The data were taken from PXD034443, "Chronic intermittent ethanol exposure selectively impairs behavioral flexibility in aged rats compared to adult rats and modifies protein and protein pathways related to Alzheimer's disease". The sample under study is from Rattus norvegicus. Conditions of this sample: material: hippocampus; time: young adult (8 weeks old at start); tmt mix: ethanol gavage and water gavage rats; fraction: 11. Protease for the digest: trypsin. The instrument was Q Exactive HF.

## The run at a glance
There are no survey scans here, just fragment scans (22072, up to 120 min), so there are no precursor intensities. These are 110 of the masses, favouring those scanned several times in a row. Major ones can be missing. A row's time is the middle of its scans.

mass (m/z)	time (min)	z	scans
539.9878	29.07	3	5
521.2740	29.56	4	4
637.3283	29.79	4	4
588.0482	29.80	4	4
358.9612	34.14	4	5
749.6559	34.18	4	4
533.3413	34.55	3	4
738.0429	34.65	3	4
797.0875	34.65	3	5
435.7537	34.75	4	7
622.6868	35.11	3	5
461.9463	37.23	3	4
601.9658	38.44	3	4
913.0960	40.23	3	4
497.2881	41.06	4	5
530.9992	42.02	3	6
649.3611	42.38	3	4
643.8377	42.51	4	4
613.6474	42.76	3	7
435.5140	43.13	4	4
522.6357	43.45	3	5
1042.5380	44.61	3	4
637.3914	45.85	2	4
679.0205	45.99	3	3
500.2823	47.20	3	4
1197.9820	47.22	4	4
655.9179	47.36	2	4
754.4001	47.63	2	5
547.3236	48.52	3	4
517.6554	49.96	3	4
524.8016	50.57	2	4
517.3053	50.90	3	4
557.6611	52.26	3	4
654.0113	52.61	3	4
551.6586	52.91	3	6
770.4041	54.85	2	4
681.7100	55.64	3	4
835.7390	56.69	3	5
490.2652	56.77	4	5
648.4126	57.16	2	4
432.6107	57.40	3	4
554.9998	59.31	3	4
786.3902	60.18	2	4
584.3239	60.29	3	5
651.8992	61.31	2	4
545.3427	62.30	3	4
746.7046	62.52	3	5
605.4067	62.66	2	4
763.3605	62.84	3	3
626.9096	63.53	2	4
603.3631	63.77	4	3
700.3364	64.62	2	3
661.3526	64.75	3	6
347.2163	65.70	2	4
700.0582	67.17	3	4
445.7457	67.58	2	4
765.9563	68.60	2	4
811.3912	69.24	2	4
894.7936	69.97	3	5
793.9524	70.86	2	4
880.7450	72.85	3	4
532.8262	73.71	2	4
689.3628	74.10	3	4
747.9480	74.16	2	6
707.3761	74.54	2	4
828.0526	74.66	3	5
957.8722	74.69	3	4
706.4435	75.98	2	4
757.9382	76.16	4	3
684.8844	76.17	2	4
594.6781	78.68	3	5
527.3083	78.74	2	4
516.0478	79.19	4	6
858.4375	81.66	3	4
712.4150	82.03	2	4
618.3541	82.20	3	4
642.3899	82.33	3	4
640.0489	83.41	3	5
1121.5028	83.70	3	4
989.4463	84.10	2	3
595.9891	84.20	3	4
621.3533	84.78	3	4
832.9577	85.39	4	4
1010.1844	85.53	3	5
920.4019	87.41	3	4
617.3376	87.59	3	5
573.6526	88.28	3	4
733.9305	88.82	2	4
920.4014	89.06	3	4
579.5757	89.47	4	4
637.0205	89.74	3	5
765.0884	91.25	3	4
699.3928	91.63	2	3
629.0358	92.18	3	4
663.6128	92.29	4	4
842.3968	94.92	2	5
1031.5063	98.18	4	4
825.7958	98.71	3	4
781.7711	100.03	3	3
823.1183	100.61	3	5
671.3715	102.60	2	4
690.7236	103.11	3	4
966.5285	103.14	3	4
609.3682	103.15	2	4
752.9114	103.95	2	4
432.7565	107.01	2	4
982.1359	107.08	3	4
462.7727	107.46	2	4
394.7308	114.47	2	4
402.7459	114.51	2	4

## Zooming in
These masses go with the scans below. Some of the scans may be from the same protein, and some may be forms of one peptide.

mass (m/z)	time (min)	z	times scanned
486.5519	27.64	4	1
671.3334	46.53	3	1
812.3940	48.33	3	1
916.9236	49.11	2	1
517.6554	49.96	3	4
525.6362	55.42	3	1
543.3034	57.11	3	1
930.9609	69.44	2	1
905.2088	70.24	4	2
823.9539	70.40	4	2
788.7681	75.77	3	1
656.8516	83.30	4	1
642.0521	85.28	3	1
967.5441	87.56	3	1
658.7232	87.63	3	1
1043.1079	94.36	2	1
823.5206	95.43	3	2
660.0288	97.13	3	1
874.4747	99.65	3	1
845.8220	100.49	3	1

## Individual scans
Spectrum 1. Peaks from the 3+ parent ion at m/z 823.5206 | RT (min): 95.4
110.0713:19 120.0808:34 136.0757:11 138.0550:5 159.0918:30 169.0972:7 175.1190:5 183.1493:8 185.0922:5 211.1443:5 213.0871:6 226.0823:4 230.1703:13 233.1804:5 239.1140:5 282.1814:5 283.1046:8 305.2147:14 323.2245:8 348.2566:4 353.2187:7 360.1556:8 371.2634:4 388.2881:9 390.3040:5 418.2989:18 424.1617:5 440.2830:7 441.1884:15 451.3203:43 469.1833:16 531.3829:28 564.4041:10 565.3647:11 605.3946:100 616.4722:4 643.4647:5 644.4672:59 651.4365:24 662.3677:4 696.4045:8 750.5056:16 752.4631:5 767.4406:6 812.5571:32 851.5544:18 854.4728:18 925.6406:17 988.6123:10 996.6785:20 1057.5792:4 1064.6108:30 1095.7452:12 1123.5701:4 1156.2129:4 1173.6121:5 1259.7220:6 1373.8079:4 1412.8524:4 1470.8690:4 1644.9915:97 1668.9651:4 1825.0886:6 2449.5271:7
Proposed peptides:
* (tmtpro)-LLIPAIAVLGNTHTVSIK(tmtpro) (confidence 0.99)
Protein: GPI inositol-deacylase (Pgap1, Q765A7)
Annotation: 644.4672 [b3], 451.3203 [y1], 812.5571 [b5], 531.3829 [b2], 651.4365 [y3], 996.6785 [b7], 110.0713 [imm. H], 851.5544 [y5], 418.2989 [b1], 925.6406 [b6], 750.5056 [y4], 305.2147 [cleaved tag], 1095.7452 [b8], 988.6123 [y6], 564.4041 [y2], 353.2187 [internal-PAIA], 1825.0886 [y15], 282.1814 [internal-IPA], 390.3040 [a1], 1373.8079 [y10], 616.4722 [a3]

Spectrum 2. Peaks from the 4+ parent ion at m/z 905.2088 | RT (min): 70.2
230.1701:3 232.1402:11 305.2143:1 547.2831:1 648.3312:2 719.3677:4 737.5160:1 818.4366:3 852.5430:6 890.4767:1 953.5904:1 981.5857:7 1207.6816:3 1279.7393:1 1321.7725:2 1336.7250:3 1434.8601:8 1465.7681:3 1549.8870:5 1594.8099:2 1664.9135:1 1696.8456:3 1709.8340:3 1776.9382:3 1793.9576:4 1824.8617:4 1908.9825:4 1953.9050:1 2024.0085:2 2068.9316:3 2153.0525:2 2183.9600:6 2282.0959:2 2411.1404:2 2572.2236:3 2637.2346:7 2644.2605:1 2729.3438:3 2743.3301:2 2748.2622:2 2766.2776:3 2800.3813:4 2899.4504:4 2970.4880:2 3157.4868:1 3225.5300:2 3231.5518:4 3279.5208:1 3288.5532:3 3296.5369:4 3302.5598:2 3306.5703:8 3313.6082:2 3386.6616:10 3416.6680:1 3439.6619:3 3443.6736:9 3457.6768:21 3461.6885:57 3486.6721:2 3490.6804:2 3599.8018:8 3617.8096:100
Proposed peptides:
* (tmtpro)-K(tmtpro)DEPEEEEDDEDDLK(tmtpro)AVATSLDGR (confidence 0.99)
Protein: non-specific serine/threonine protein kinase (Wnk2, A0A0G2KAS8)
Annotation: 3617.8096 [parent], 232.1402 [y2], 3386.6616 [b22], 3443.6736 [b23], 1434.8601 [y11], 2637.2346 [y21], 981.5857 [b3], 852.5430 [b2], 2183.9600 [b13], 1549.8870 [y12], 719.3677 [y7], 1793.9576 [y14], 2800.3813 [b16], 1908.9825 [y15], 1824.8617 [b10], 2899.4504 [b17], 1709.8340 [b9], 1776.9382 [y14-NH3], 2766.2776 [y22], 2729.3438 [b15], 1207.6816 [b5], 2068.9316 [b12], 1465.7681 [b7], 818.4366 [y8], 1336.7250 [b6], 2970.4880 [b18], 1594.8099 [b8], 2282.0959 [y18], 2153.0525 [y17], 2748.2622 [y22-H2O], 648.3312 [y6], 2411.1404 [y19], 2024.0085 [y16], 1321.7725 [y10], 1664.9135 [y13], 1953.9050 [b11], 953.5904 [a3], 305.2143 [cleaved tag], 737.5160 [b1], 547.2831 [y5]

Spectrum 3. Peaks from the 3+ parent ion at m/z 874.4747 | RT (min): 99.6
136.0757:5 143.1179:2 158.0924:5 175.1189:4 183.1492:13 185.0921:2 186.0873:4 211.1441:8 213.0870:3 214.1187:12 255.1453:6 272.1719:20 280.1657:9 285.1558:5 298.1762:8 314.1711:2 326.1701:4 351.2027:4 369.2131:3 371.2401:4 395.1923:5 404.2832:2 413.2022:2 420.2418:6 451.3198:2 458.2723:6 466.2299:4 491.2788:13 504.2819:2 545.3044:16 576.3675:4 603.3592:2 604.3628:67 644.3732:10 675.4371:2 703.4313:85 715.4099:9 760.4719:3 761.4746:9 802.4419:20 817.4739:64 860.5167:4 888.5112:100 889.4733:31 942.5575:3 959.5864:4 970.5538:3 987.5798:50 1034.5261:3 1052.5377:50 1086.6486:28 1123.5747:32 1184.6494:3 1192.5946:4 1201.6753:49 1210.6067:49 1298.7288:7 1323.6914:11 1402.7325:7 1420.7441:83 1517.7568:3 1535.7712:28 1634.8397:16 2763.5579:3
Proposed peptides:
* (tmtpro)-DALVNAVVDPLSAYSSAVSSVPR (confidence 0.99)
Protein: SEC24 homolog B, COPII coat complex component (Sec24b, A0ABK0LR69)
Annotation: 888.5112 [b6], 703.4313 [b4], 1420.7441 [y14], 604.3628 [b3], 817.4739 [b5], 987.5798 [b7], 1052.5377 [y10], 1210.6067 [y12], 1201.6753 [b9], 1123.5747 [y11], 889.4733 [y9], 1086.6486 [b8], 1535.7712 [y15], 802.4419 [y8], 272.1719 [y2], 1634.8397 [y16], 545.3044 [y5], 183.1492 [internal-PL-CO], 491.2788 [b2], 214.1187 [internal-VN], 1323.6914 [y13], 644.3732 [y6], 715.4099 [y7], 280.1657 [internal-PLS-H2O], 211.1441 [internal-PL], 298.1762 [internal-PLS], 1402.7325 [y14-H2O], 1298.7288 [b10], 458.2723 [y4], 255.1453 [y2-NH3], 420.2418 [b1], 136.0757 [imm. Y], 285.1558 [internal-VNA], 158.0924 [y1-NH3], 175.1189 [y1], 186.0873 [internal-NA], 371.2401 [y3], 576.3675 [a3], 1192.5946 [y12-H2O], 326.1701 [internal-DPL], 860.5167 [a6], 959.5864 [a7], 1184.6494 [b9-NH3], 1517.7568 [y15-H2O], 369.2131 [internal-PLSA], 213.0870 [internal-DP], 970.5538 [b7-NH3], 1034.5261 [y10-H2O], 314.1711 [internal-VVD], 413.2022 [internal-DPLS], 185.0921 [internal-DP-CO], 675.4371 [a4]

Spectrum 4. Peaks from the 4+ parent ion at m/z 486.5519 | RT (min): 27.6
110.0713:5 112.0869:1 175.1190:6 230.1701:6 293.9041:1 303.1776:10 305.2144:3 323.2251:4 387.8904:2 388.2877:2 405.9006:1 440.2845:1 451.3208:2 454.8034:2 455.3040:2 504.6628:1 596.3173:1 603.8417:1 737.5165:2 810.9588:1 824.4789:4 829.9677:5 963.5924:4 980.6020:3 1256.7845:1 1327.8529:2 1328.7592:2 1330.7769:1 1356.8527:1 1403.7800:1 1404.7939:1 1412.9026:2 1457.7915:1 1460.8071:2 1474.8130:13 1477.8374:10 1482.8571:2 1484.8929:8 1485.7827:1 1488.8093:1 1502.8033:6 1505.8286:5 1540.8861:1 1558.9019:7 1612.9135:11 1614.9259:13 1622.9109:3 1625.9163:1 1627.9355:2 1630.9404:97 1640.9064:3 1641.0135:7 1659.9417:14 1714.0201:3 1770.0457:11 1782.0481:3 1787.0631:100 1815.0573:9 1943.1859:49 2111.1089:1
Proposed peptides:
* (tmtpro)-K(tmtpro)QDK(tmtpro)VEQR (confidence 0.90)
Protein: T-complex protein 1 subunit eta (Cct7, A0A8I6AR12)
Annotation: 1943.1859 [parent], 303.1776 [y2], 1641.0135 [b6], 175.1190 [y1], 963.5924 [y5], 305.2144 [cleaved tag], 980.6020 [b3], 1412.9026 [b4], 737.5165 [b1], 504.6628 [b5(3+)], 112.0869 [imm. R-NH3], 603.8417 [y7(2+)]

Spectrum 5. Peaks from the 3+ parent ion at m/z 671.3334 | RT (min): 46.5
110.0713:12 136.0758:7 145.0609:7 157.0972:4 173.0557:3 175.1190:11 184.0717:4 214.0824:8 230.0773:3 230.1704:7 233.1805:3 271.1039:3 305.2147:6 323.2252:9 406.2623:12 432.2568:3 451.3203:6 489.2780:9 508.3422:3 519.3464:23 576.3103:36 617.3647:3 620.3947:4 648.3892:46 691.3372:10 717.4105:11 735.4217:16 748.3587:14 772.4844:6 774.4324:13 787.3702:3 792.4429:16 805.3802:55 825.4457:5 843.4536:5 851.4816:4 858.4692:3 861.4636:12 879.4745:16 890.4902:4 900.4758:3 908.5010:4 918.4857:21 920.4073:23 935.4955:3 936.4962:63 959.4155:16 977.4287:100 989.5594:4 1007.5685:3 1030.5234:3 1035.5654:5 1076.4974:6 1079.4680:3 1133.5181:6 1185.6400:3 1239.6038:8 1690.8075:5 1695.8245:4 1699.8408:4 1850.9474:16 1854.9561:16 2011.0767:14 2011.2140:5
Proposed peptides:
* (tmtpro)-TLESGSGVGDGGDSGSGLR (confidence 0.99)
Protein: 55 kDa erythrocyte membrane protein (Mpp1, Q6F6B2)
Annotation: 977.4287 [y11], 936.4962 [b7], 805.3802 [y9], 648.3892 [b3], 576.3103 [y6], 519.3464 [b2], 920.4073 [y10], 918.4857 [b7-H2O], 735.4217 [b4], 792.4429 [b5], 959.4155 [y11-H2O], 879.4745 [b6], 748.3587 [y8], 774.4324 [b5-H2O], 861.4636 [b6-H2O], 406.2623 [b1], 175.1190 [y1], 717.4105 [b4-H2O], 691.3372 [y7], 489.2780 [y5], 145.0609 [internal-SG], 305.2147 [cleaved tag], 1076.4974 [y12], 1133.5181 [y13], 1035.5654 [b8], 851.4816 [a6], 620.3947 [a3], 908.5010 [a7], 157.0972 [internal-GV], 173.0557 [internal-GD], 1007.5685 [a8], 432.2568 [y4], 787.3702 [y9-H2O], 230.0773 [internal-GDG]

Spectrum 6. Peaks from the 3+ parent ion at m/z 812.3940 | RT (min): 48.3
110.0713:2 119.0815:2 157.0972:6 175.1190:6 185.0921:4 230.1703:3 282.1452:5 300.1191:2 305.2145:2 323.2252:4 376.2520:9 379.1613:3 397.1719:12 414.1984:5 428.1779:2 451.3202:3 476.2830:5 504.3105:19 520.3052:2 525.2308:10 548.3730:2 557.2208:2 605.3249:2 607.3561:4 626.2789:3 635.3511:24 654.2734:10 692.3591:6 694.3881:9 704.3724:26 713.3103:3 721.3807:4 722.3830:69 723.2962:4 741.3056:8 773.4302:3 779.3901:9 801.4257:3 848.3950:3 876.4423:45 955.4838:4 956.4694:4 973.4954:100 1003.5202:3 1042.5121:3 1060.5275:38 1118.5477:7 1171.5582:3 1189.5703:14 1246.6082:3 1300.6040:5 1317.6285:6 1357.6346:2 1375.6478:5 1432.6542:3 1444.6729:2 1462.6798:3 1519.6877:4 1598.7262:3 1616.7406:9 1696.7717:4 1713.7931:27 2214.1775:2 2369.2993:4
Proposed peptides:
* (tmtpro)-AQMSPPSDQESPPSSETSIR (confidence 0.99)
Protein: Chloride channel protein 2 (Clcn2, P35525)
Annotation: 973.4954 [y9], 722.3830 [b4], 876.4423 [y8], 1060.5275 [y10], 1713.7931 [y16], 704.3724 [b4-H2O], 635.3511 [b3], 504.3105 [b2], 1189.5703 [y11], 397.1719 [internal-PPSD], 654.2734 [internal-PPSDQE], 525.2308 [internal-PPSDQ], 694.3881 [a4], 1616.7406 [y15], 376.2520 [b1], 779.3901 [y7], 1118.5477 [b8], 1317.6285 [y12], 175.1190 [y1], 157.0972 [internal-SP-CO], 692.3591 [y6], 1375.6478 [b10], 476.2830 [y4], 1300.6040 [y12-NH3], 282.1452 [internal-SPP], 607.3561 [a3], 1696.7717 [y16-NH3], 956.4694 [y9-NH3], 1519.6877 [y14], 185.0921 [internal-SP], 955.4838 [y9-H2O], 1042.5121 [y10-H2O], 1462.6798 [b11], 1171.5582 [y11-H2O], 1432.6542 [y13], 1598.7262 [y15-H2O], 848.3950 [y16-H2O(2+)], 1003.5202 [b7], 801.4257 [b5-H2O], 1246.6082 [b9], 305.2145 [cleaved tag], 428.1779 [internal-PSDQ], 557.2208 [internal-PSDQE], 1357.6346 [b10-H2O], 300.1191 [internal-PSD], 605.3249 [y5], 1444.6729 [b11-H2O]

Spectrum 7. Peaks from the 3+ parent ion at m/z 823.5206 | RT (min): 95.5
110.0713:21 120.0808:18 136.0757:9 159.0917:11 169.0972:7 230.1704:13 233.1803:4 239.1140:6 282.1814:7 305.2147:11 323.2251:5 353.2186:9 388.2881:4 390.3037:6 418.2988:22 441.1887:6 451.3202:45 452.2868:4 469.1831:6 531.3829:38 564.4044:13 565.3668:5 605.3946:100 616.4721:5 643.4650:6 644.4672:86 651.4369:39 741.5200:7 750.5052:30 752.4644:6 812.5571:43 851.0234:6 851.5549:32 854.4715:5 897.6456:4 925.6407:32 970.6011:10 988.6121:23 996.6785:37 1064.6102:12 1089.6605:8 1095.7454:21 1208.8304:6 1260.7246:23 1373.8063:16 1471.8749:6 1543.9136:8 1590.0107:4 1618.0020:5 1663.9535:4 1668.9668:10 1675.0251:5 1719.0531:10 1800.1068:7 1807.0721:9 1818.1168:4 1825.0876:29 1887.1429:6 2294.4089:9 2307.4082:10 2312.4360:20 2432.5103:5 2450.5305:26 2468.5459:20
The same precursor as scan 1 and at about the same time. Shared peaks include scan 1's y1, y2, y3, y4, y5, y6, y10 and y15.
Proposed peptides:
* (tmtpro)-LLIPAIAVLGNTHTVSIK(tmtpro) (confidence 0.99)
Protein: GPI inositol-deacylase (Pgap1, Q765A7)
Annotation: 644.4672 [b3], 451.3202 [y1], 812.5571 [b5], 651.4369 [y3], 531.3829 [b2], 996.6785 [b7], 925.6407 [b6], 851.5549 [y5], 750.5052 [y4], 1825.0876 [y15], 1260.7246 [y9], 988.6121 [y6], 418.2988 [b1], 1095.7454 [b8], 110.0713 [imm. H], 2468.5459 [parent], 1373.8063 [y10], 564.4044 [y2], 305.2147 [cleaved tag], 1719.0531 [b14], 970.6011 [y6-H2O], 353.2186 [internal-PAIA], 1807.0721 [y15-H2O], 1543.9136 [y12], 1089.6605 [y7], 169.0972 [internal-PA], 741.5200 [b4], 1800.1068 [b15-H2O], 282.1814 [internal-IPA], 851.0234 [b14-H2O(2+)], 1208.8304 [b9], 1887.1429 [b16-H2O], 239.1140 [internal-TH], 390.3037 [a1], 1618.0020 [b13], 616.4721 [a3], 452.2868 [internal-PAIAV], 1818.1168 [b15], 897.6456 [a6], 1590.0107 [a13]

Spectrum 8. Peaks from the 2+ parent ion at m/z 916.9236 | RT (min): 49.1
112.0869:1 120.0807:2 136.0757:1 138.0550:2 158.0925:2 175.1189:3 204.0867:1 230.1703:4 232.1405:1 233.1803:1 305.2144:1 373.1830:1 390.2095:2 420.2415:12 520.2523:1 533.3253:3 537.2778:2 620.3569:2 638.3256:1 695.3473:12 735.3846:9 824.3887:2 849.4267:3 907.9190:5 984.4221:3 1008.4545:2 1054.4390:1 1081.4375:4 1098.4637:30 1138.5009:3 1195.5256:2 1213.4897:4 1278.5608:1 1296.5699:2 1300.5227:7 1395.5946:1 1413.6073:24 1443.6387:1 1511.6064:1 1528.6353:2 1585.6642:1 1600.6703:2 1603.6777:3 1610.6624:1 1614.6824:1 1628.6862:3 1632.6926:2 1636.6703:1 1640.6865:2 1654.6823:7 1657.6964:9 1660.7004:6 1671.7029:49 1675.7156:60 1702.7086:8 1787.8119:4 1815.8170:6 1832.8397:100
Proposed peptides:
* (tmtpro)-DLSDNC(cam)EGTFGTGR (confidence 0.99)
Protein: non-specific serine/threonine protein kinase (Wnk2, A0A0G2KAS8)
Annotation: 1832.8397 [parent], 1098.4637 [y10], 1413.6073 [y13], 695.3473 [y7], 420.2415 [b1], 735.3846 [b4], 1300.5227 [y12], 907.9190 [parent-H2O(2+)], 1213.4897 [y11], 1081.4375 [y10-NH3], 533.3253 [b2], 1138.5009 [b7], 175.1189 [y1], 849.4267 [b5], 984.4221 [y9], 1296.5699 [b9], 620.3569 [b3], 537.2778 [y5], 824.3887 [y8], 120.0807 [imm. F], 390.2095 [y4], 1195.5256 [b8], 158.0925 [y1-NH3], 305.2144 [cleaved tag], 1278.5608 [b9-H2O], 373.1830 [y4-NH3], 1395.5946 [y13-H2O], 112.0869 [imm. R-NH3], 638.3256 [y6], 232.1405 [y2], 1443.6387 [b10], 520.2523 [y5-NH3]

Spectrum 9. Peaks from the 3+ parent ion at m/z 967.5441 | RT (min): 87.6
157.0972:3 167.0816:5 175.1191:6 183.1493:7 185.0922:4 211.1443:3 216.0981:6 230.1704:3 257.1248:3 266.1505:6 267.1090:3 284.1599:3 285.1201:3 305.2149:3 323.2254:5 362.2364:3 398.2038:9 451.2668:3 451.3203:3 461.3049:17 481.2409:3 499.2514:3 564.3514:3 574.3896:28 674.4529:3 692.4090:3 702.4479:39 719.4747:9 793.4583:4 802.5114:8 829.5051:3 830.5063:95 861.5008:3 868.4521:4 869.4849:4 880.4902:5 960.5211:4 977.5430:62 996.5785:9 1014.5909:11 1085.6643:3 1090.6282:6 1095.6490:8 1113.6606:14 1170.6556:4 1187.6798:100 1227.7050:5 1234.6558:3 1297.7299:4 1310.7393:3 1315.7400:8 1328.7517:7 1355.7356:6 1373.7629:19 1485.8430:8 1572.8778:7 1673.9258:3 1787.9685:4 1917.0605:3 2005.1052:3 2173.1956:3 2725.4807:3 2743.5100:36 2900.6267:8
Proposed peptides:
* (tmtpro)-GVLQQPSVNTSIGQPLPSTQLYLR (confidence 0.99)
Protein: Zinc finger and BTB domain containing 20 (Zbtb20, D4A1U1)
Annotation: 1187.6798 [y10], 830.5063 [b5], 977.5430 [y8], 702.4479 [b4], 574.3896 [b3], 461.3049 [b2], 1113.6606 [b8], 1014.5909 [b7], 398.2038 [internal-PSVN], 996.5785 [b7-H2O], 1485.8430 [y13], 1095.6490 [b8-H2O], 802.5114 [a5], 1315.7400 [y11], 2900.6267 [parent], 1572.8778 [y14], 1328.7517 [b10], 183.1493 [internal-PL-CO], 175.1191 [y1], 1355.7356 [y12-NH3], 1090.6282 [y9], 266.1505 [internal-PSV-H2O], 216.0981 [internal-NT], 167.0816 [internal-PS-H2O], 880.4902 [y7], 1227.7050 [b9], 793.4583 [y6], 1787.9685 [y16], 185.0922 [internal-PS], 1297.7299 [y11-H2O], 960.5211 [y8-NH3], 1170.6556 [y10-NH3], 692.4090 [y5], 362.2364 [b1], 211.1443 [internal-PL], 451.2668 [y3], 1673.9258 [y15], 1085.6643 [a8], 284.1599 [internal-PSV], 305.2149 [cleaved tag], 257.1248 [internal-QQ], 674.4529 [a4], 1310.7393 [b10-H2O], 157.0972 [internal-PS-CO], 499.2514 [internal-PSVNT], 564.3514 [y4]

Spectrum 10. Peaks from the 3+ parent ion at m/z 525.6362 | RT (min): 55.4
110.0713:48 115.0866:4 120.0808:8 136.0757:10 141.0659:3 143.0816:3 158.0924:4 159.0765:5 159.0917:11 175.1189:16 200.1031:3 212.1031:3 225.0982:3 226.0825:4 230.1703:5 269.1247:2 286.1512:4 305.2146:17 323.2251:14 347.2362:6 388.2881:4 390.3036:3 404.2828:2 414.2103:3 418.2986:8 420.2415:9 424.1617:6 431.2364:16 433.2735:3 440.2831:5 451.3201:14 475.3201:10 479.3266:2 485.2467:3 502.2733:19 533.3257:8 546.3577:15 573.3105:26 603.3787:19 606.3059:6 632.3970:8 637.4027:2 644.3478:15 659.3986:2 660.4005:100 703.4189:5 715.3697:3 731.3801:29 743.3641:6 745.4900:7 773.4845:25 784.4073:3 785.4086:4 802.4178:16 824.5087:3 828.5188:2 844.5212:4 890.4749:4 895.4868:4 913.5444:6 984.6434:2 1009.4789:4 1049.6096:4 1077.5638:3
Proposed peptides:
* (tmtpro)-LGAGGLASAAAGAQR (confidence 0.99)
Protein: Proline-rich transmembrane protein 1 (Prrt1, Q6MG82)
Annotation: 660.4005 [b5], 731.3801 [y8], 573.3105 [y6], 773.4845 [b6], 502.2733 [y5], 603.3787 [b4], 305.2146 [cleaved tag], 431.2364 [y4], 802.4178 [y9], 175.1189 [y1], 644.3478 [y7], 546.3577 [b3], 475.3201 [b2], 418.2986 [b1], 745.4900 [a6], 913.5444 [b8-H2O], 159.0765 [internal-AS], 115.0866 [internal-AA-CO], 286.1512 [y2-NH3], 158.0924 [y1-NH3], 844.5212 [b7], 390.3036 [a1], 143.0816 [internal-AA], 200.1031 [internal-AQ], 414.2103 [y4-NH3], 784.4073 [y9-H2O], 485.2467 [y5-NH3], 141.0659 [internal-AS-H2O]

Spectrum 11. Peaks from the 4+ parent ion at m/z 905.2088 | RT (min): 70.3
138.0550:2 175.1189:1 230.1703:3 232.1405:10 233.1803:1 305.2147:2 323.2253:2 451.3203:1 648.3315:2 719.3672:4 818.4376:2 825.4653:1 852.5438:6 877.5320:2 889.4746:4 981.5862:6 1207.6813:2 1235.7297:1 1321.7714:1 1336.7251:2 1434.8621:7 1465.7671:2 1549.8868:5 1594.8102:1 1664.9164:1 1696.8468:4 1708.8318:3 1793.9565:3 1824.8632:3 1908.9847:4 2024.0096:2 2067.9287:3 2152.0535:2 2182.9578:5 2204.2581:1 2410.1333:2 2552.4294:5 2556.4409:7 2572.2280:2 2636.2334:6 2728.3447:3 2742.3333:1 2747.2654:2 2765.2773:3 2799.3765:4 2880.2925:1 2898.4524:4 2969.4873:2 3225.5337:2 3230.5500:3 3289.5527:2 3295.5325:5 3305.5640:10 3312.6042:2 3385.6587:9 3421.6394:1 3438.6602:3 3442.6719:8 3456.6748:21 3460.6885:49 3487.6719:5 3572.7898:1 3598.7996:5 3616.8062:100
Same precursor as scan 2 and at about the same time. The peaks in common include that scan's y8, y10, y11, y12, y13, y14, y15 and y16.
Proposed peptides:
* (tmtpro)-K(tmtpro)DEPEEEEDDEDDLK(tmtpro)AVATSLDGR (confidence 0.99)
Protein: non-specific serine/threonine protein kinase (Wnk2, A0A0G2KAS8)
Annotation: 232.1405 [y2], 1434.8621 [y11], 852.5438 [b2], 981.5862 [b3], 1549.8868 [y12], 719.3672 [y7], 889.4746 [y9], 1908.9847 [y15], 1824.8632 [b10], 1793.9565 [y14], 818.4376 [y8], 1336.7251 [b6], 1207.6813 [b5], 1465.7671 [b7], 305.2147 [cleaved tag], 648.3315 [y6], 2024.0096 [y16], 1321.7714 [y10], 1594.8102 [b8], 175.1189 [y1], 1664.9164 [y13]

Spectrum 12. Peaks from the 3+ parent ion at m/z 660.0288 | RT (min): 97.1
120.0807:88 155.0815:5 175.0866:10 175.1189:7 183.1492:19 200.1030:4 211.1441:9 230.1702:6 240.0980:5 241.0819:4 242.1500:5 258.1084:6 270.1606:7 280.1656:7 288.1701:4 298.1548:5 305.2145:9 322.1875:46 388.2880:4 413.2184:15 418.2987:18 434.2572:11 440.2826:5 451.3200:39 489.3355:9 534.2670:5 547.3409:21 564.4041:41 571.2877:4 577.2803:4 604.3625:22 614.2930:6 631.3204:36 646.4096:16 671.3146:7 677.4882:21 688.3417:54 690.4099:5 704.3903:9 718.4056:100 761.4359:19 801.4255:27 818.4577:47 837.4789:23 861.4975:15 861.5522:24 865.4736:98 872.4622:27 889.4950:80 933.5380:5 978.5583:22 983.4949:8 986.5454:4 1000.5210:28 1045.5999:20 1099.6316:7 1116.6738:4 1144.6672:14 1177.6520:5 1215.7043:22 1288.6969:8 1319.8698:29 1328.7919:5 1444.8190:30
Proposed peptides:
* (tmtpro)-LADNFIQALGPPDFR (confidence 0.99)
Protein: Leucine-rich repeat and fibronectin type-III domain-containing protein 4 (Lrfn4, D4ABX8)
Annotation: 718.4056 [b4], 865.4736 [b5], 120.0807 [imm. F], 688.3417 [y6], 322.1875 [y2], 631.3204 [y5], 1444.8190 [b11], 1000.5210 [y9], 872.4622 [y8], 801.4255 [y7], 837.4789 [a5], 978.5583 [b6], 604.3625 [b3], 418.2987 [b1], 489.3355 [b2], 305.2145 [cleaved tag], 983.4949 [y9-NH3], 175.1189 [y1], 671.3146 [y6-NH3], 614.2930 [y5-NH3], 534.2670 [y4], 242.1500 [internal-IQ], 155.0815 [internal-GP], 690.4099 [a4], 1177.6520 [b8], 200.1030 [internal-QA]

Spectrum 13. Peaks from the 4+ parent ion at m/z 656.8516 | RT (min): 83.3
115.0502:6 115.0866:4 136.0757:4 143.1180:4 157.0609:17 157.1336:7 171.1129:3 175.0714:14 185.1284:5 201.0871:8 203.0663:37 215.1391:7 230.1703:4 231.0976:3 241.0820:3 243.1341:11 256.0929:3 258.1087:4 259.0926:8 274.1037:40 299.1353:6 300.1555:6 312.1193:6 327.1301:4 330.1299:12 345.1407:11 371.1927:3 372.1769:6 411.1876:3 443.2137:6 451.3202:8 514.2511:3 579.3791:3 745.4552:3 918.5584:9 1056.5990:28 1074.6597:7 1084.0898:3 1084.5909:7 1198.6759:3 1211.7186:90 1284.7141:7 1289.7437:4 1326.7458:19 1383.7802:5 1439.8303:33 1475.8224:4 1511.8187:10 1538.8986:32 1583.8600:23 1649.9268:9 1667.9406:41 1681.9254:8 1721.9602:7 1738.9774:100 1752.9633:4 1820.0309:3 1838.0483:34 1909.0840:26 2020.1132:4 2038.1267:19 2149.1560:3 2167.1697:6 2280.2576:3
Proposed peptides:
* SDAALEEAVAEVLDHRPIEQK(tmtpro) (confidence 0.99)
Protein: Exopolyphosphatase PRUNE1 (Prune1, Q6AYG3)
Annotation: 1738.9774 [y12], 1211.7186 [y7], 1667.9406 [y11], 274.1037 [b3], 203.0663 [b2], 1838.0483 [y13], 1439.8303 [y9], 1538.8986 [y10], 1909.0840 [y14], 2038.1267 [y15], 1326.7458 [y8], 175.0714 [a2], 330.1299 [internal-EEA], 345.1407 [b4], 243.1341 [internal-LE], 1649.9268 [y11-H2O], 918.5584 [y5], 259.0926 [internal-EE], 201.0871 [internal-EA], 451.3202 [y1], 157.1336 [internal-AL-CO], 215.1391 [internal-LE-CO], 1074.6597 [y6], 1721.9602 [y12-NH3], 1084.5909 [y16(2+)+i], 312.1193 [internal-EEA-H2O], 300.1555 [internal-EAV], 2167.1697 [y16], 443.2137 [internal-ALEE], 372.1769 [internal-LEE], 185.1284 [internal-AL], 258.1087 [internal-EQ], 327.1301 [b4-H2O], 143.1180 [internal-AV-CO], 2020.1132 [y15-H2O], 241.0820 [internal-EE-H2O], 579.3791 [y2], 256.0929 [b3-H2O], 1084.0898 [y16(2+)], 1820.0309 [y13-H2O], 171.1129 [internal-AV], 2280.2576 [y17], 371.1927 [internal-IEQ], 2149.1560 [y16-H2O], 231.0976 [internal-EE-CO]

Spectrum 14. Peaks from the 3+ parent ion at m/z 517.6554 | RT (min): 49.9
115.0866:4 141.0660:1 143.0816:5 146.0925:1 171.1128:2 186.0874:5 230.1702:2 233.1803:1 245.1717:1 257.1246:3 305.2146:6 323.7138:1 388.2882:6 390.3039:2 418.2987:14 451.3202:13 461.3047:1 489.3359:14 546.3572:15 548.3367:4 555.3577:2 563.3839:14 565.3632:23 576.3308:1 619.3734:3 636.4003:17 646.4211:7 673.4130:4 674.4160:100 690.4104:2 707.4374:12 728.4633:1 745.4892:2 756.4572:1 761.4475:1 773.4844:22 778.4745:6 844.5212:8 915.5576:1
Proposed peptides:
* (tmtpro)-IAGQVAAANK(tmtpro) (confidence 0.99)
Protein: Small ribosomal subunit protein eS19 (Rps19, P17074)
Annotation: 674.4160 [b4], 565.3632 [y2], 773.4844 [b5], 636.4003 [y3], 546.3572 [b3], 418.2987 [b1], 489.3359 [b2], 451.3202 [y1], 707.4374 [y4], 844.5212 [b6], 646.4211 [a4], 778.4745 [y5], 305.2146 [cleaved tag], 186.0874 [internal-GQ], 143.0816 [internal-AA], 115.0866 [internal-AA-CO], 548.3367 [y2-NH3], 619.3734 [y3-NH3], 257.1246 [internal-AGQ], 390.3039 [a1], 171.1128 [internal-VA], 690.4104 [y4-NH3], 745.4892 [a5], 761.4475 [y5-NH3], 915.5576 [b7], 756.4572 [b5-NH3]

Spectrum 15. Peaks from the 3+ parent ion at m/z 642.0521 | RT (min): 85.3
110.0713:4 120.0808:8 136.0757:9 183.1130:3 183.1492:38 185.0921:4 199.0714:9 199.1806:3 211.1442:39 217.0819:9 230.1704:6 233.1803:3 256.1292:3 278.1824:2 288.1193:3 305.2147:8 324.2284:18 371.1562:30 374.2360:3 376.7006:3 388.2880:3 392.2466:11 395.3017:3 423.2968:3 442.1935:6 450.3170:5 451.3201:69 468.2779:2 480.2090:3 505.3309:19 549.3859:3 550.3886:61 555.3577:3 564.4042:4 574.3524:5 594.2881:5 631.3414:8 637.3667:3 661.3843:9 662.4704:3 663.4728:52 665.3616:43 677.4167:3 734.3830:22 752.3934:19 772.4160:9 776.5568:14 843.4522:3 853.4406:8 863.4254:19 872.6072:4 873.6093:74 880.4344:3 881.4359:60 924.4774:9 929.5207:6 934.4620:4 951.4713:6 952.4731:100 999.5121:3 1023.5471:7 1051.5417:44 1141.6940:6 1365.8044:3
Proposed peptides:
* (tmtpro)-SLC(cam)SEAVPLLVK(tmtpro) (confidence 0.99)
Protein: Ran-binding protein 6 (Ranbp6, D4A634)
Annotation: 952.4731 [b6], 873.6093 [y5], 451.3201 [y1], 550.3886 [y2], 881.4359 [b5], 663.4728 [y3], 1051.5417 [b7], 665.3616 [b3], 211.1442 [internal-PL], 183.1492 [internal-PL-CO], 734.3830 [b4-H2O], 505.3309 [b2], 863.4254 [b5-H2O], 752.3934 [b4], 324.2284 [internal-PLL], 776.5568 [y4], 392.2466 [b1], 924.4774 [a6], 217.0819 [internal-SE], 199.0714 [internal-SE-H2O], 853.4406 [a5], 305.2147 [cleaved tag], 1023.5471 [a7], 934.4620 [b6-H2O], 423.2968 [internal-VPLL], 637.3667 [a3], 288.1193 [internal-SEA]

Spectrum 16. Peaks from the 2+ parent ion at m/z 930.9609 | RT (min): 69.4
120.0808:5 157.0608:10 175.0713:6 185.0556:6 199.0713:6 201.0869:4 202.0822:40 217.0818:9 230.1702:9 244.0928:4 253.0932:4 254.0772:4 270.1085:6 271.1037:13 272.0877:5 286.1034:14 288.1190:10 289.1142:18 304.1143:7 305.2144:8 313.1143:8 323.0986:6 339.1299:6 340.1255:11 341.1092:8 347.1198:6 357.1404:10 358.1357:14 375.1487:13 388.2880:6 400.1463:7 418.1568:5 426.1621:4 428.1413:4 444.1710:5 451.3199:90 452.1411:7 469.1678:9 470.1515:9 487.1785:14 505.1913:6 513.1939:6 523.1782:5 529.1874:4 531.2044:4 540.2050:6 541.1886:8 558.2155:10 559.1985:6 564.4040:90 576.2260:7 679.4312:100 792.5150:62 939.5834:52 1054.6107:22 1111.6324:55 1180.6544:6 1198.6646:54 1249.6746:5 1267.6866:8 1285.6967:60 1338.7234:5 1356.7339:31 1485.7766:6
Proposed peptides:
* SNSSEASSGDFLDLK(tmtpro) (confidence 0.99)
Protein: Jupiter microtubule associated homolog 1 (Jpt1, Q6AXU6)
Annotation: 679.4312 [y3], 564.4040 [y2], 451.3199 [y1], 792.5150 [y4], 1285.6967 [y9], 1111.6324 [y7], 1198.6646 [y8], 939.5834 [y5], 202.0822 [b2], 1356.7339 [y10], 1054.6107 [y6], 289.1142 [b3], 358.1357 [b4-H2O], 286.1034 [internal-SSE-H2O], 487.1785 [b5-H2O], 271.1037 [b3-H2O], 375.1487 [internal-SSEA], 288.1190 [internal-SEA], 558.2155 [b6-H2O], 157.0608 [internal-SS-H2O], 217.0818 [internal-SE], 305.2144 [cleaved tag], 1267.6866 [y9-H2O], 304.1143 [internal-SSE], 576.2260 [b6], 1180.6544 [y8-H2O], 199.0713 [internal-SE-H2O], 270.1085 [internal-SEA-H2O], 1485.7766 [y11], 175.0713 [internal-SS], 185.0556 [b2-NH3], 505.1913 [b5], 559.1985 [b6-NH3], 347.1198 [internal-SSGD], 418.1568 [internal-NSSE], 120.0808 [imm. F], 272.0877 [b3-NH3], 1338.7234 [y10-H2O], 201.0869 [internal-EA]

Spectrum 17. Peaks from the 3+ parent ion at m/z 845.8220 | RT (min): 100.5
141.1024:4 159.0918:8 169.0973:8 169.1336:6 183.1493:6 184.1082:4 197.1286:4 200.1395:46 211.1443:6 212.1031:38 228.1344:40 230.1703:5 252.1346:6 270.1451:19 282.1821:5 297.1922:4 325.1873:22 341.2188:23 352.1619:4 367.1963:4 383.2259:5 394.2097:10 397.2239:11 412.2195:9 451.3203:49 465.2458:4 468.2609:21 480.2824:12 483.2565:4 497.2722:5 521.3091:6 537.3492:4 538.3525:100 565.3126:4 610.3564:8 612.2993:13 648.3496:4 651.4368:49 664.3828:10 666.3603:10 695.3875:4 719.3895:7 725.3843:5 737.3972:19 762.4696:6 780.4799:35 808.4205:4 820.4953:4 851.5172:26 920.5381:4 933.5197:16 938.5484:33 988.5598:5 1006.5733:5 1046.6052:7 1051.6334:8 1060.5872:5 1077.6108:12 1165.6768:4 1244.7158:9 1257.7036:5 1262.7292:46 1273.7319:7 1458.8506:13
Proposed peptides:
* NILPATPIWAPVPNLSAELSK(tmtpro) (confidence 0.99)
Protein: SEC24 homolog B, COPII coat complex component (Sec24b, A0ABK0LR69)
Annotation: 538.3525 [y2], 651.4368 [y3], 451.3203 [y1], 200.1395 [a2], 1262.7292 [y9], 228.1344 [b2], 212.1031 [internal-PN], 780.4799 [y4], 938.5484 [y6], 851.5172 [y5], 341.2188 [b3], 325.1873 [internal-PNL], 468.2609 [internal-PIWA], 270.1451 [internal-PAT], 1458.8506 [y11], 612.2993 [internal-PNLSAE], 1077.6108 [b10], 480.2824 [internal-PATPI], 397.2239 [internal-PIW], 664.3828 [internal-PIWAPV], 666.3603 [internal-PATPIW], 1244.7158 [y9-H2O], 412.2195 [internal-PNLS], 1051.6334 [y7], 159.0918 [imm. W], 169.0973 [internal-PA], 610.3564 [b6], 1273.7319 [b12], 211.1443 [internal-LP], 252.1346 [internal-PAT-H2O], 169.1336 [internal-PV-CO], 762.4696 [y4-H2O], 183.1493 [internal-LP-CO], 521.3091 [internal-PVPNL], 1060.5872 [b10-NH3], 988.5598 [b9-H2O], 1006.5733 [b9], 282.1821 [internal-LPA], 184.1082 [internal-PN-CO], 565.3126 [internal-PIWAP], 197.1286 [internal-PV], 820.4953 [b8], 920.5381 [y6-H2O], 141.1024 [internal-PA-CO], 483.2565 [internal-PNLSA], 1165.6768 [y8], 367.1963 [internal-PATP]

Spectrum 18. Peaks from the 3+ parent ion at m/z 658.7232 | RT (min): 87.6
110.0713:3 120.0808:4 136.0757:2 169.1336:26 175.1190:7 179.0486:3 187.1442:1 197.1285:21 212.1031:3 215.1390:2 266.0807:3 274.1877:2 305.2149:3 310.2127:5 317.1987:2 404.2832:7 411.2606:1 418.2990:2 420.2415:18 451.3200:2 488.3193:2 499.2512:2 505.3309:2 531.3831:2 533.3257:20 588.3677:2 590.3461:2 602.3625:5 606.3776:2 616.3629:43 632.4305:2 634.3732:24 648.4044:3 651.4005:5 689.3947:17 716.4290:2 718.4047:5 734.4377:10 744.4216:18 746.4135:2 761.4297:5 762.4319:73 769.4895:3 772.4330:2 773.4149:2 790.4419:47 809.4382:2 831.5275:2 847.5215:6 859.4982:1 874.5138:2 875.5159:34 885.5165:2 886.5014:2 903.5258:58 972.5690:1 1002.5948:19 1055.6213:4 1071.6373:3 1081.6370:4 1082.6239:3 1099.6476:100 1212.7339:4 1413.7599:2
Proposed peptides:
* (tmtpro)-DLTQLPVITSNTIVR (confidence 0.99)
Protein: SEC24 homolog B, COPII coat complex component (Sec24b, A0ABK0LR69)
Annotation: 1099.6476 [y10], 762.4319 [b4], 903.5258 [y8], 790.4419 [y7], 616.3629 [b3-H2O], 875.5159 [b5], 169.1336 [internal-PV-CO], 634.3732 [b3], 197.1285 [internal-PV], 533.3257 [b2], 1002.5948 [y9], 420.2415 [b1], 744.4216 [b4-H2O], 689.3947 [y6], 734.4377 [a4], 175.1190 [y1], 847.5215 [a5], 602.3625 [y5], 310.2127 [internal-LPV], 1212.7339 [y11], 1081.6370 [y10-H2O], 1071.6373 [b7], 1082.6239 [y10-NH3], 305.2149 [cleaved tag], 885.5165 [y8-H2O], 488.3193 [y4], 886.5014 [y8-NH3], 274.1877 [y2], 505.3309 [a2], 606.3776 [a3], 773.4149 [y7-NH3], 215.1390 [internal-LT], 772.4330 [y7-H2O], 972.5690 [b6], 411.2606 [internal-PVIT], 187.1442 [internal-LT-CO]

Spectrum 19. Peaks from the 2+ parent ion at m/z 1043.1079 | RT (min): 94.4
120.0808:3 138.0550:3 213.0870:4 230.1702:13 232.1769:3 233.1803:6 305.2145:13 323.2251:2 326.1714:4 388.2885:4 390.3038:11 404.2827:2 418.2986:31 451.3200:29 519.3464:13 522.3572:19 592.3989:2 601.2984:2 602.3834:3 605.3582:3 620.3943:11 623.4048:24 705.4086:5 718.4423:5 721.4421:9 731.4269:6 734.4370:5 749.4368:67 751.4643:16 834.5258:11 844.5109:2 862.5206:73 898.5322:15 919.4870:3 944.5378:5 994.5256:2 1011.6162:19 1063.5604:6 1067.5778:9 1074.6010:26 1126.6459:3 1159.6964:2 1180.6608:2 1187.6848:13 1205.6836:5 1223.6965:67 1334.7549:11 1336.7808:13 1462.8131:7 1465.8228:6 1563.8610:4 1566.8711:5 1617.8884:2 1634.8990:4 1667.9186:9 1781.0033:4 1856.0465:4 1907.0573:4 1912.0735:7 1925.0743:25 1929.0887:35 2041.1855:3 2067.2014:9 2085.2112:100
Proposed peptides:
* (tmtpro)-LTTELPDLFQTAK(tmtpro) (confidence 0.99)
Protein: Tight junction protein 2 (Tjp2, A0ABK0LFN1)
Annotation: 2085.2112 [parent], 862.5206 [b5], 1223.6965 [y8], 749.4368 [b4], 418.2986 [b1], 451.3200 [y1], 1074.6010 [b7], 623.4048 [y3], 1011.6162 [y6], 522.3572 [y2], 751.4643 [y4], 898.5322 [y5], 519.3464 [b2], 1187.6848 [b8], 1336.7808 [y9], 305.2145 [cleaved tag], 390.3038 [a1], 620.3943 [b3], 1334.7549 [b9], 834.5258 [a5], 721.4421 [a4], 1667.9186 [y12], 1462.8131 [b10], 731.4269 [b4-H2O], 1465.8228 [y10], 1205.6836 [y8-H2O], 1566.8711 [y11], 734.4370 [y4-NH3], 326.1714 [internal-LPD], 1634.8990 [b12], 213.0870 [internal-PD], 1563.8610 [b11], 1126.6459 [y7], 120.0808 [imm. F], 602.3834 [b3-H2O], 601.2984 [internal-PDLFQ], 844.5109 [b5-H2O], 592.3989 [a3], 1159.6964 [a8]

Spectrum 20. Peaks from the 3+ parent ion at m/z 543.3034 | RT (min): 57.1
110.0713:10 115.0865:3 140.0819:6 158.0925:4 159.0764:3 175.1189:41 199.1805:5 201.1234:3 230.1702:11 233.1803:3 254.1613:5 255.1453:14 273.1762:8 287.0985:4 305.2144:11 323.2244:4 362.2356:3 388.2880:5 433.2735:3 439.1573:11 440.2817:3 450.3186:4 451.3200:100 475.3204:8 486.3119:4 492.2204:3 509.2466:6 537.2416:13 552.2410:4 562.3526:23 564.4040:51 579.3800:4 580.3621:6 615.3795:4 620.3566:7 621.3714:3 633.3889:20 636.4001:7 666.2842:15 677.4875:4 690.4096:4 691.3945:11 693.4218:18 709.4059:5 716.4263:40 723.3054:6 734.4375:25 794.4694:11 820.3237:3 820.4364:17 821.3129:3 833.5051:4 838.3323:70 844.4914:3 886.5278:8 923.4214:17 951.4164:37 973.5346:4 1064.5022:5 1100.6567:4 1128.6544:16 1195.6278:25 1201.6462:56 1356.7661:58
Proposed peptides:
* DGNLHEGDIILK(tmtpro) (confidence 0.99)
Protein: Tight junction protein 2 (Tjp2, A0ABK0LFN1)
Annotation: 451.3200 [y1], 838.3323 [b8], 564.4040 [y2], 951.4164 [b9], 923.4214 [a9], 666.2842 [b6], 537.2416 [b5], 439.1573 [internal-HEGD], 305.2144 [cleaved tag], 110.0713 [imm. H], 723.3054 [b7], 509.2466 [a5], 1064.5022 [b10], 677.4875 [y3], 287.0985 [b3], 820.3237 [b8-H2O], 821.3129 [b8-NH3]

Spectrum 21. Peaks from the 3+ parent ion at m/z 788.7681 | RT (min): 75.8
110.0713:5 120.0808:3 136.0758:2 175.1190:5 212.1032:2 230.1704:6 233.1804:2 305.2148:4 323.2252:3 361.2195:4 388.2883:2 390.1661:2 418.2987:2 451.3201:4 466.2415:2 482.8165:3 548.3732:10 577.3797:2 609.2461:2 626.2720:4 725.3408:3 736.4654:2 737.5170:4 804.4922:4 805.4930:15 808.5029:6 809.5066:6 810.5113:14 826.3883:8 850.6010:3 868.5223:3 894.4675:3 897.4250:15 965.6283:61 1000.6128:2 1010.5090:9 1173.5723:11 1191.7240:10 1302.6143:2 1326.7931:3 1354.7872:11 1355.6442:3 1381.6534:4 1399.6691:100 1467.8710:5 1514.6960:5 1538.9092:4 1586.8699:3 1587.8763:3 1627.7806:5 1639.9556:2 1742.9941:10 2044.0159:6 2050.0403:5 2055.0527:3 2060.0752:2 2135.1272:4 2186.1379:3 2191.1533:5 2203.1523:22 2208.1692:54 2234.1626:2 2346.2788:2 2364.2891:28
Proposed peptides:
* (tmtpro)-K(tmtpro)LDPEYIATVC(cam)GSFR (confidence 0.99)
Protein: DNA polymerase beta (Polb, P06766)
Annotation: 1399.6691 [y12], 965.6283 [b3], 2364.2891 [parent], 897.4250 [y8], 1354.7872 [b6], 1173.5723 [y10], 1191.7240 [b5], 1010.5090 [y9], 826.3883 [y7], 1514.6960 [y13], 1467.8710 [b7], 175.1190 [y1], 1627.7806 [y14], 737.5170 [b1], 1538.9092 [b8], 626.2720 [y5], 1381.6534 [y12-H2O], 305.2148 [cleaved tag], 1326.7931 [a6], 725.3408 [y6], 120.0808 [imm. F], 850.6010 [b2], 466.2415 [y4], 390.1661 [internal-PEY], 1302.6143 [y11], 609.2461 [y5-NH3], 136.0758 [imm. Y], 1639.9556 [b9]

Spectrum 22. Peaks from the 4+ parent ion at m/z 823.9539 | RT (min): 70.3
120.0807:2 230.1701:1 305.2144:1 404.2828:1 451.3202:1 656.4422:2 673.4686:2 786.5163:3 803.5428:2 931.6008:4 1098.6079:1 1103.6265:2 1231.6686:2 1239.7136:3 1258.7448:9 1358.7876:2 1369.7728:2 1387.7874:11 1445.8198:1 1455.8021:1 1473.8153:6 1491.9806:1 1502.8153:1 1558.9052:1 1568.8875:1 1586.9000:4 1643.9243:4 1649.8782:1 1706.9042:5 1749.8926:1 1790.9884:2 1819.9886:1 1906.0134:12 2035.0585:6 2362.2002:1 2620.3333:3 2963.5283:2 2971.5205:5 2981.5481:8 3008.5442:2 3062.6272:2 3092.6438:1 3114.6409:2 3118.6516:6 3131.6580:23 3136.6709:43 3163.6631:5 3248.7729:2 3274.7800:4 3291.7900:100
Proposed peptides:
* (tmtpro)-VLRPPGGGSNFSLGFDEPTEQPVRK(tmtpro) (confidence 0.99)
Protein: Jupiter microtubule associated homolog 1 (Jpt1, Q6AXU6)
Annotation: 1906.0134 [b16], 1387.7874 [y9], 1258.7448 [y8], 1473.8153 [b12], 2035.0585 [b17], 1706.9042 [y12], 1643.9243 [b14], 931.6008 [y5], 1586.9000 [b13], 2620.3333 [y22], 1239.7136 [b10], 786.5163 [y4-NH3], 656.4422 [b3-NH3], 120.0807 [imm. F], 1790.9884 [b15], 803.5428 [y4], 673.4686 [b3], 451.3202 [y1], 1819.9886 [y13], 404.2828 [b1], 1455.8021 [b12-H2O], 1502.8153 [y10], 1649.8782 [y11], 305.2144 [cleaved tag], 1558.9052 [a13], 2362.2002 [b20], 1568.8875 [b13-H2O], 1445.8198 [a12]

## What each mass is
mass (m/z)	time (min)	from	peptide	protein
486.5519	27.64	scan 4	(tmtpro)-K(tmtpro)QDK(tmtpro)VEQR	Cct7
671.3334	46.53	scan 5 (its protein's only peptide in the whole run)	(tmtpro)-TLESGSGVGDGGDSGSGLR	Mpp1 (rests on one peptide)
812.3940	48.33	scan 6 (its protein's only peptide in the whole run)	(tmtpro)-AQMSPPSDQESPPSSETSIR	Clcn2 (rests on one peptide)
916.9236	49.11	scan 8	(tmtpro)-DLSDNC(cam)EGTFGTGR	Wnk2
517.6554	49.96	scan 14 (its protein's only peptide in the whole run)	(tmtpro)-IAGQVAAANK(tmtpro)	Rps19 (rests on one peptide)
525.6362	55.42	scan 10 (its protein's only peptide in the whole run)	(tmtpro)-LGAGGLASAAAGAQR	Prrt1 (rests on one peptide)
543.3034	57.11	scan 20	DGNLHEGDIILK(tmtpro)	Tjp2
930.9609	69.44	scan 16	SNSSEASSGDFLDLK(tmtpro)	Jpt1
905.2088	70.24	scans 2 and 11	(tmtpro)-K(tmtpro)DEPEEEEDDEDDLK(tmtpro)AVATSLDGR	Wnk2
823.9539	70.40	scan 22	(tmtpro)-VLRPPGGGSNFSLGFDEPTEQPVRK(tmtpro)	Jpt1
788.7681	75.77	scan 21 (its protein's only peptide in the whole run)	(tmtpro)-K(tmtpro)LDPEYIATVC(cam)GSFR	Polb (rests on one peptide)
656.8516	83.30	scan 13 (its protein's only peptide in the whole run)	SDAALEEAVAEVLDHRPIEQK(tmtpro)	Prune1 (rests on one peptide)
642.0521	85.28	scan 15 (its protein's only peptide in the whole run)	(tmtpro)-SLC(cam)SEAVPLLVK(tmtpro)	Ranbp6 (rests on one peptide)
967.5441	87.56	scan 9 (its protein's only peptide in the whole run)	(tmtpro)-GVLQQPSVNTSIGQPLPSTQLYLR	Zbtb20 (rests on one peptide)
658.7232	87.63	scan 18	(tmtpro)-DLTQLPVITSNTIVR	Sec24b
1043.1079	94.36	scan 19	(tmtpro)-LTTELPDLFQTAK(tmtpro)	Tjp2
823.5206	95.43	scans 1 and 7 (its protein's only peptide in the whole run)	(tmtpro)-LLIPAIAVLGNTHTVSIK(tmtpro)	Pgap1 (rests on one peptide)
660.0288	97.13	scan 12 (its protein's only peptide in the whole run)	(tmtpro)-LADNFIQALGPPDFR	Lrfn4 (rests on one peptide)
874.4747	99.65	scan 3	(tmtpro)-DALVNAVVDPLSAYSSAVSSVPR	Sec24b
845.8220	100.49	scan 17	NILPATPIWAPVPNLSAELSK(tmtpro)	Sec24b

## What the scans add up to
- Scans 2, 8 and 11: 2 peptides of non-specific serine/threonine protein kinase (Wnk2, A0A0G2KAS8). These scans cover residues 170-193 and 1100-1113 of its 2153 residues.
- Scans 3, 17 and 18: 3 peptides of SEC24 homolog B, COPII coat complex component (Sec24b, A0ABK0LR69). These scans cover residues 548-568, 606-620 and 1056-1078 of its 1284 residues.
- Scans 16 and 22: 2 peptides of Jupiter microtubule associated homolog 1 (Jpt1, Q6AXU6). These scans cover residues 20-44 and 80-94 of its 149 residues.
- Scans 19 and 20: 2 peptides of Tight junction protein 2 (Tjp2, A0ABK0LFN1). These scans cover residues 389-400 and 795-807 of its 1234 residues.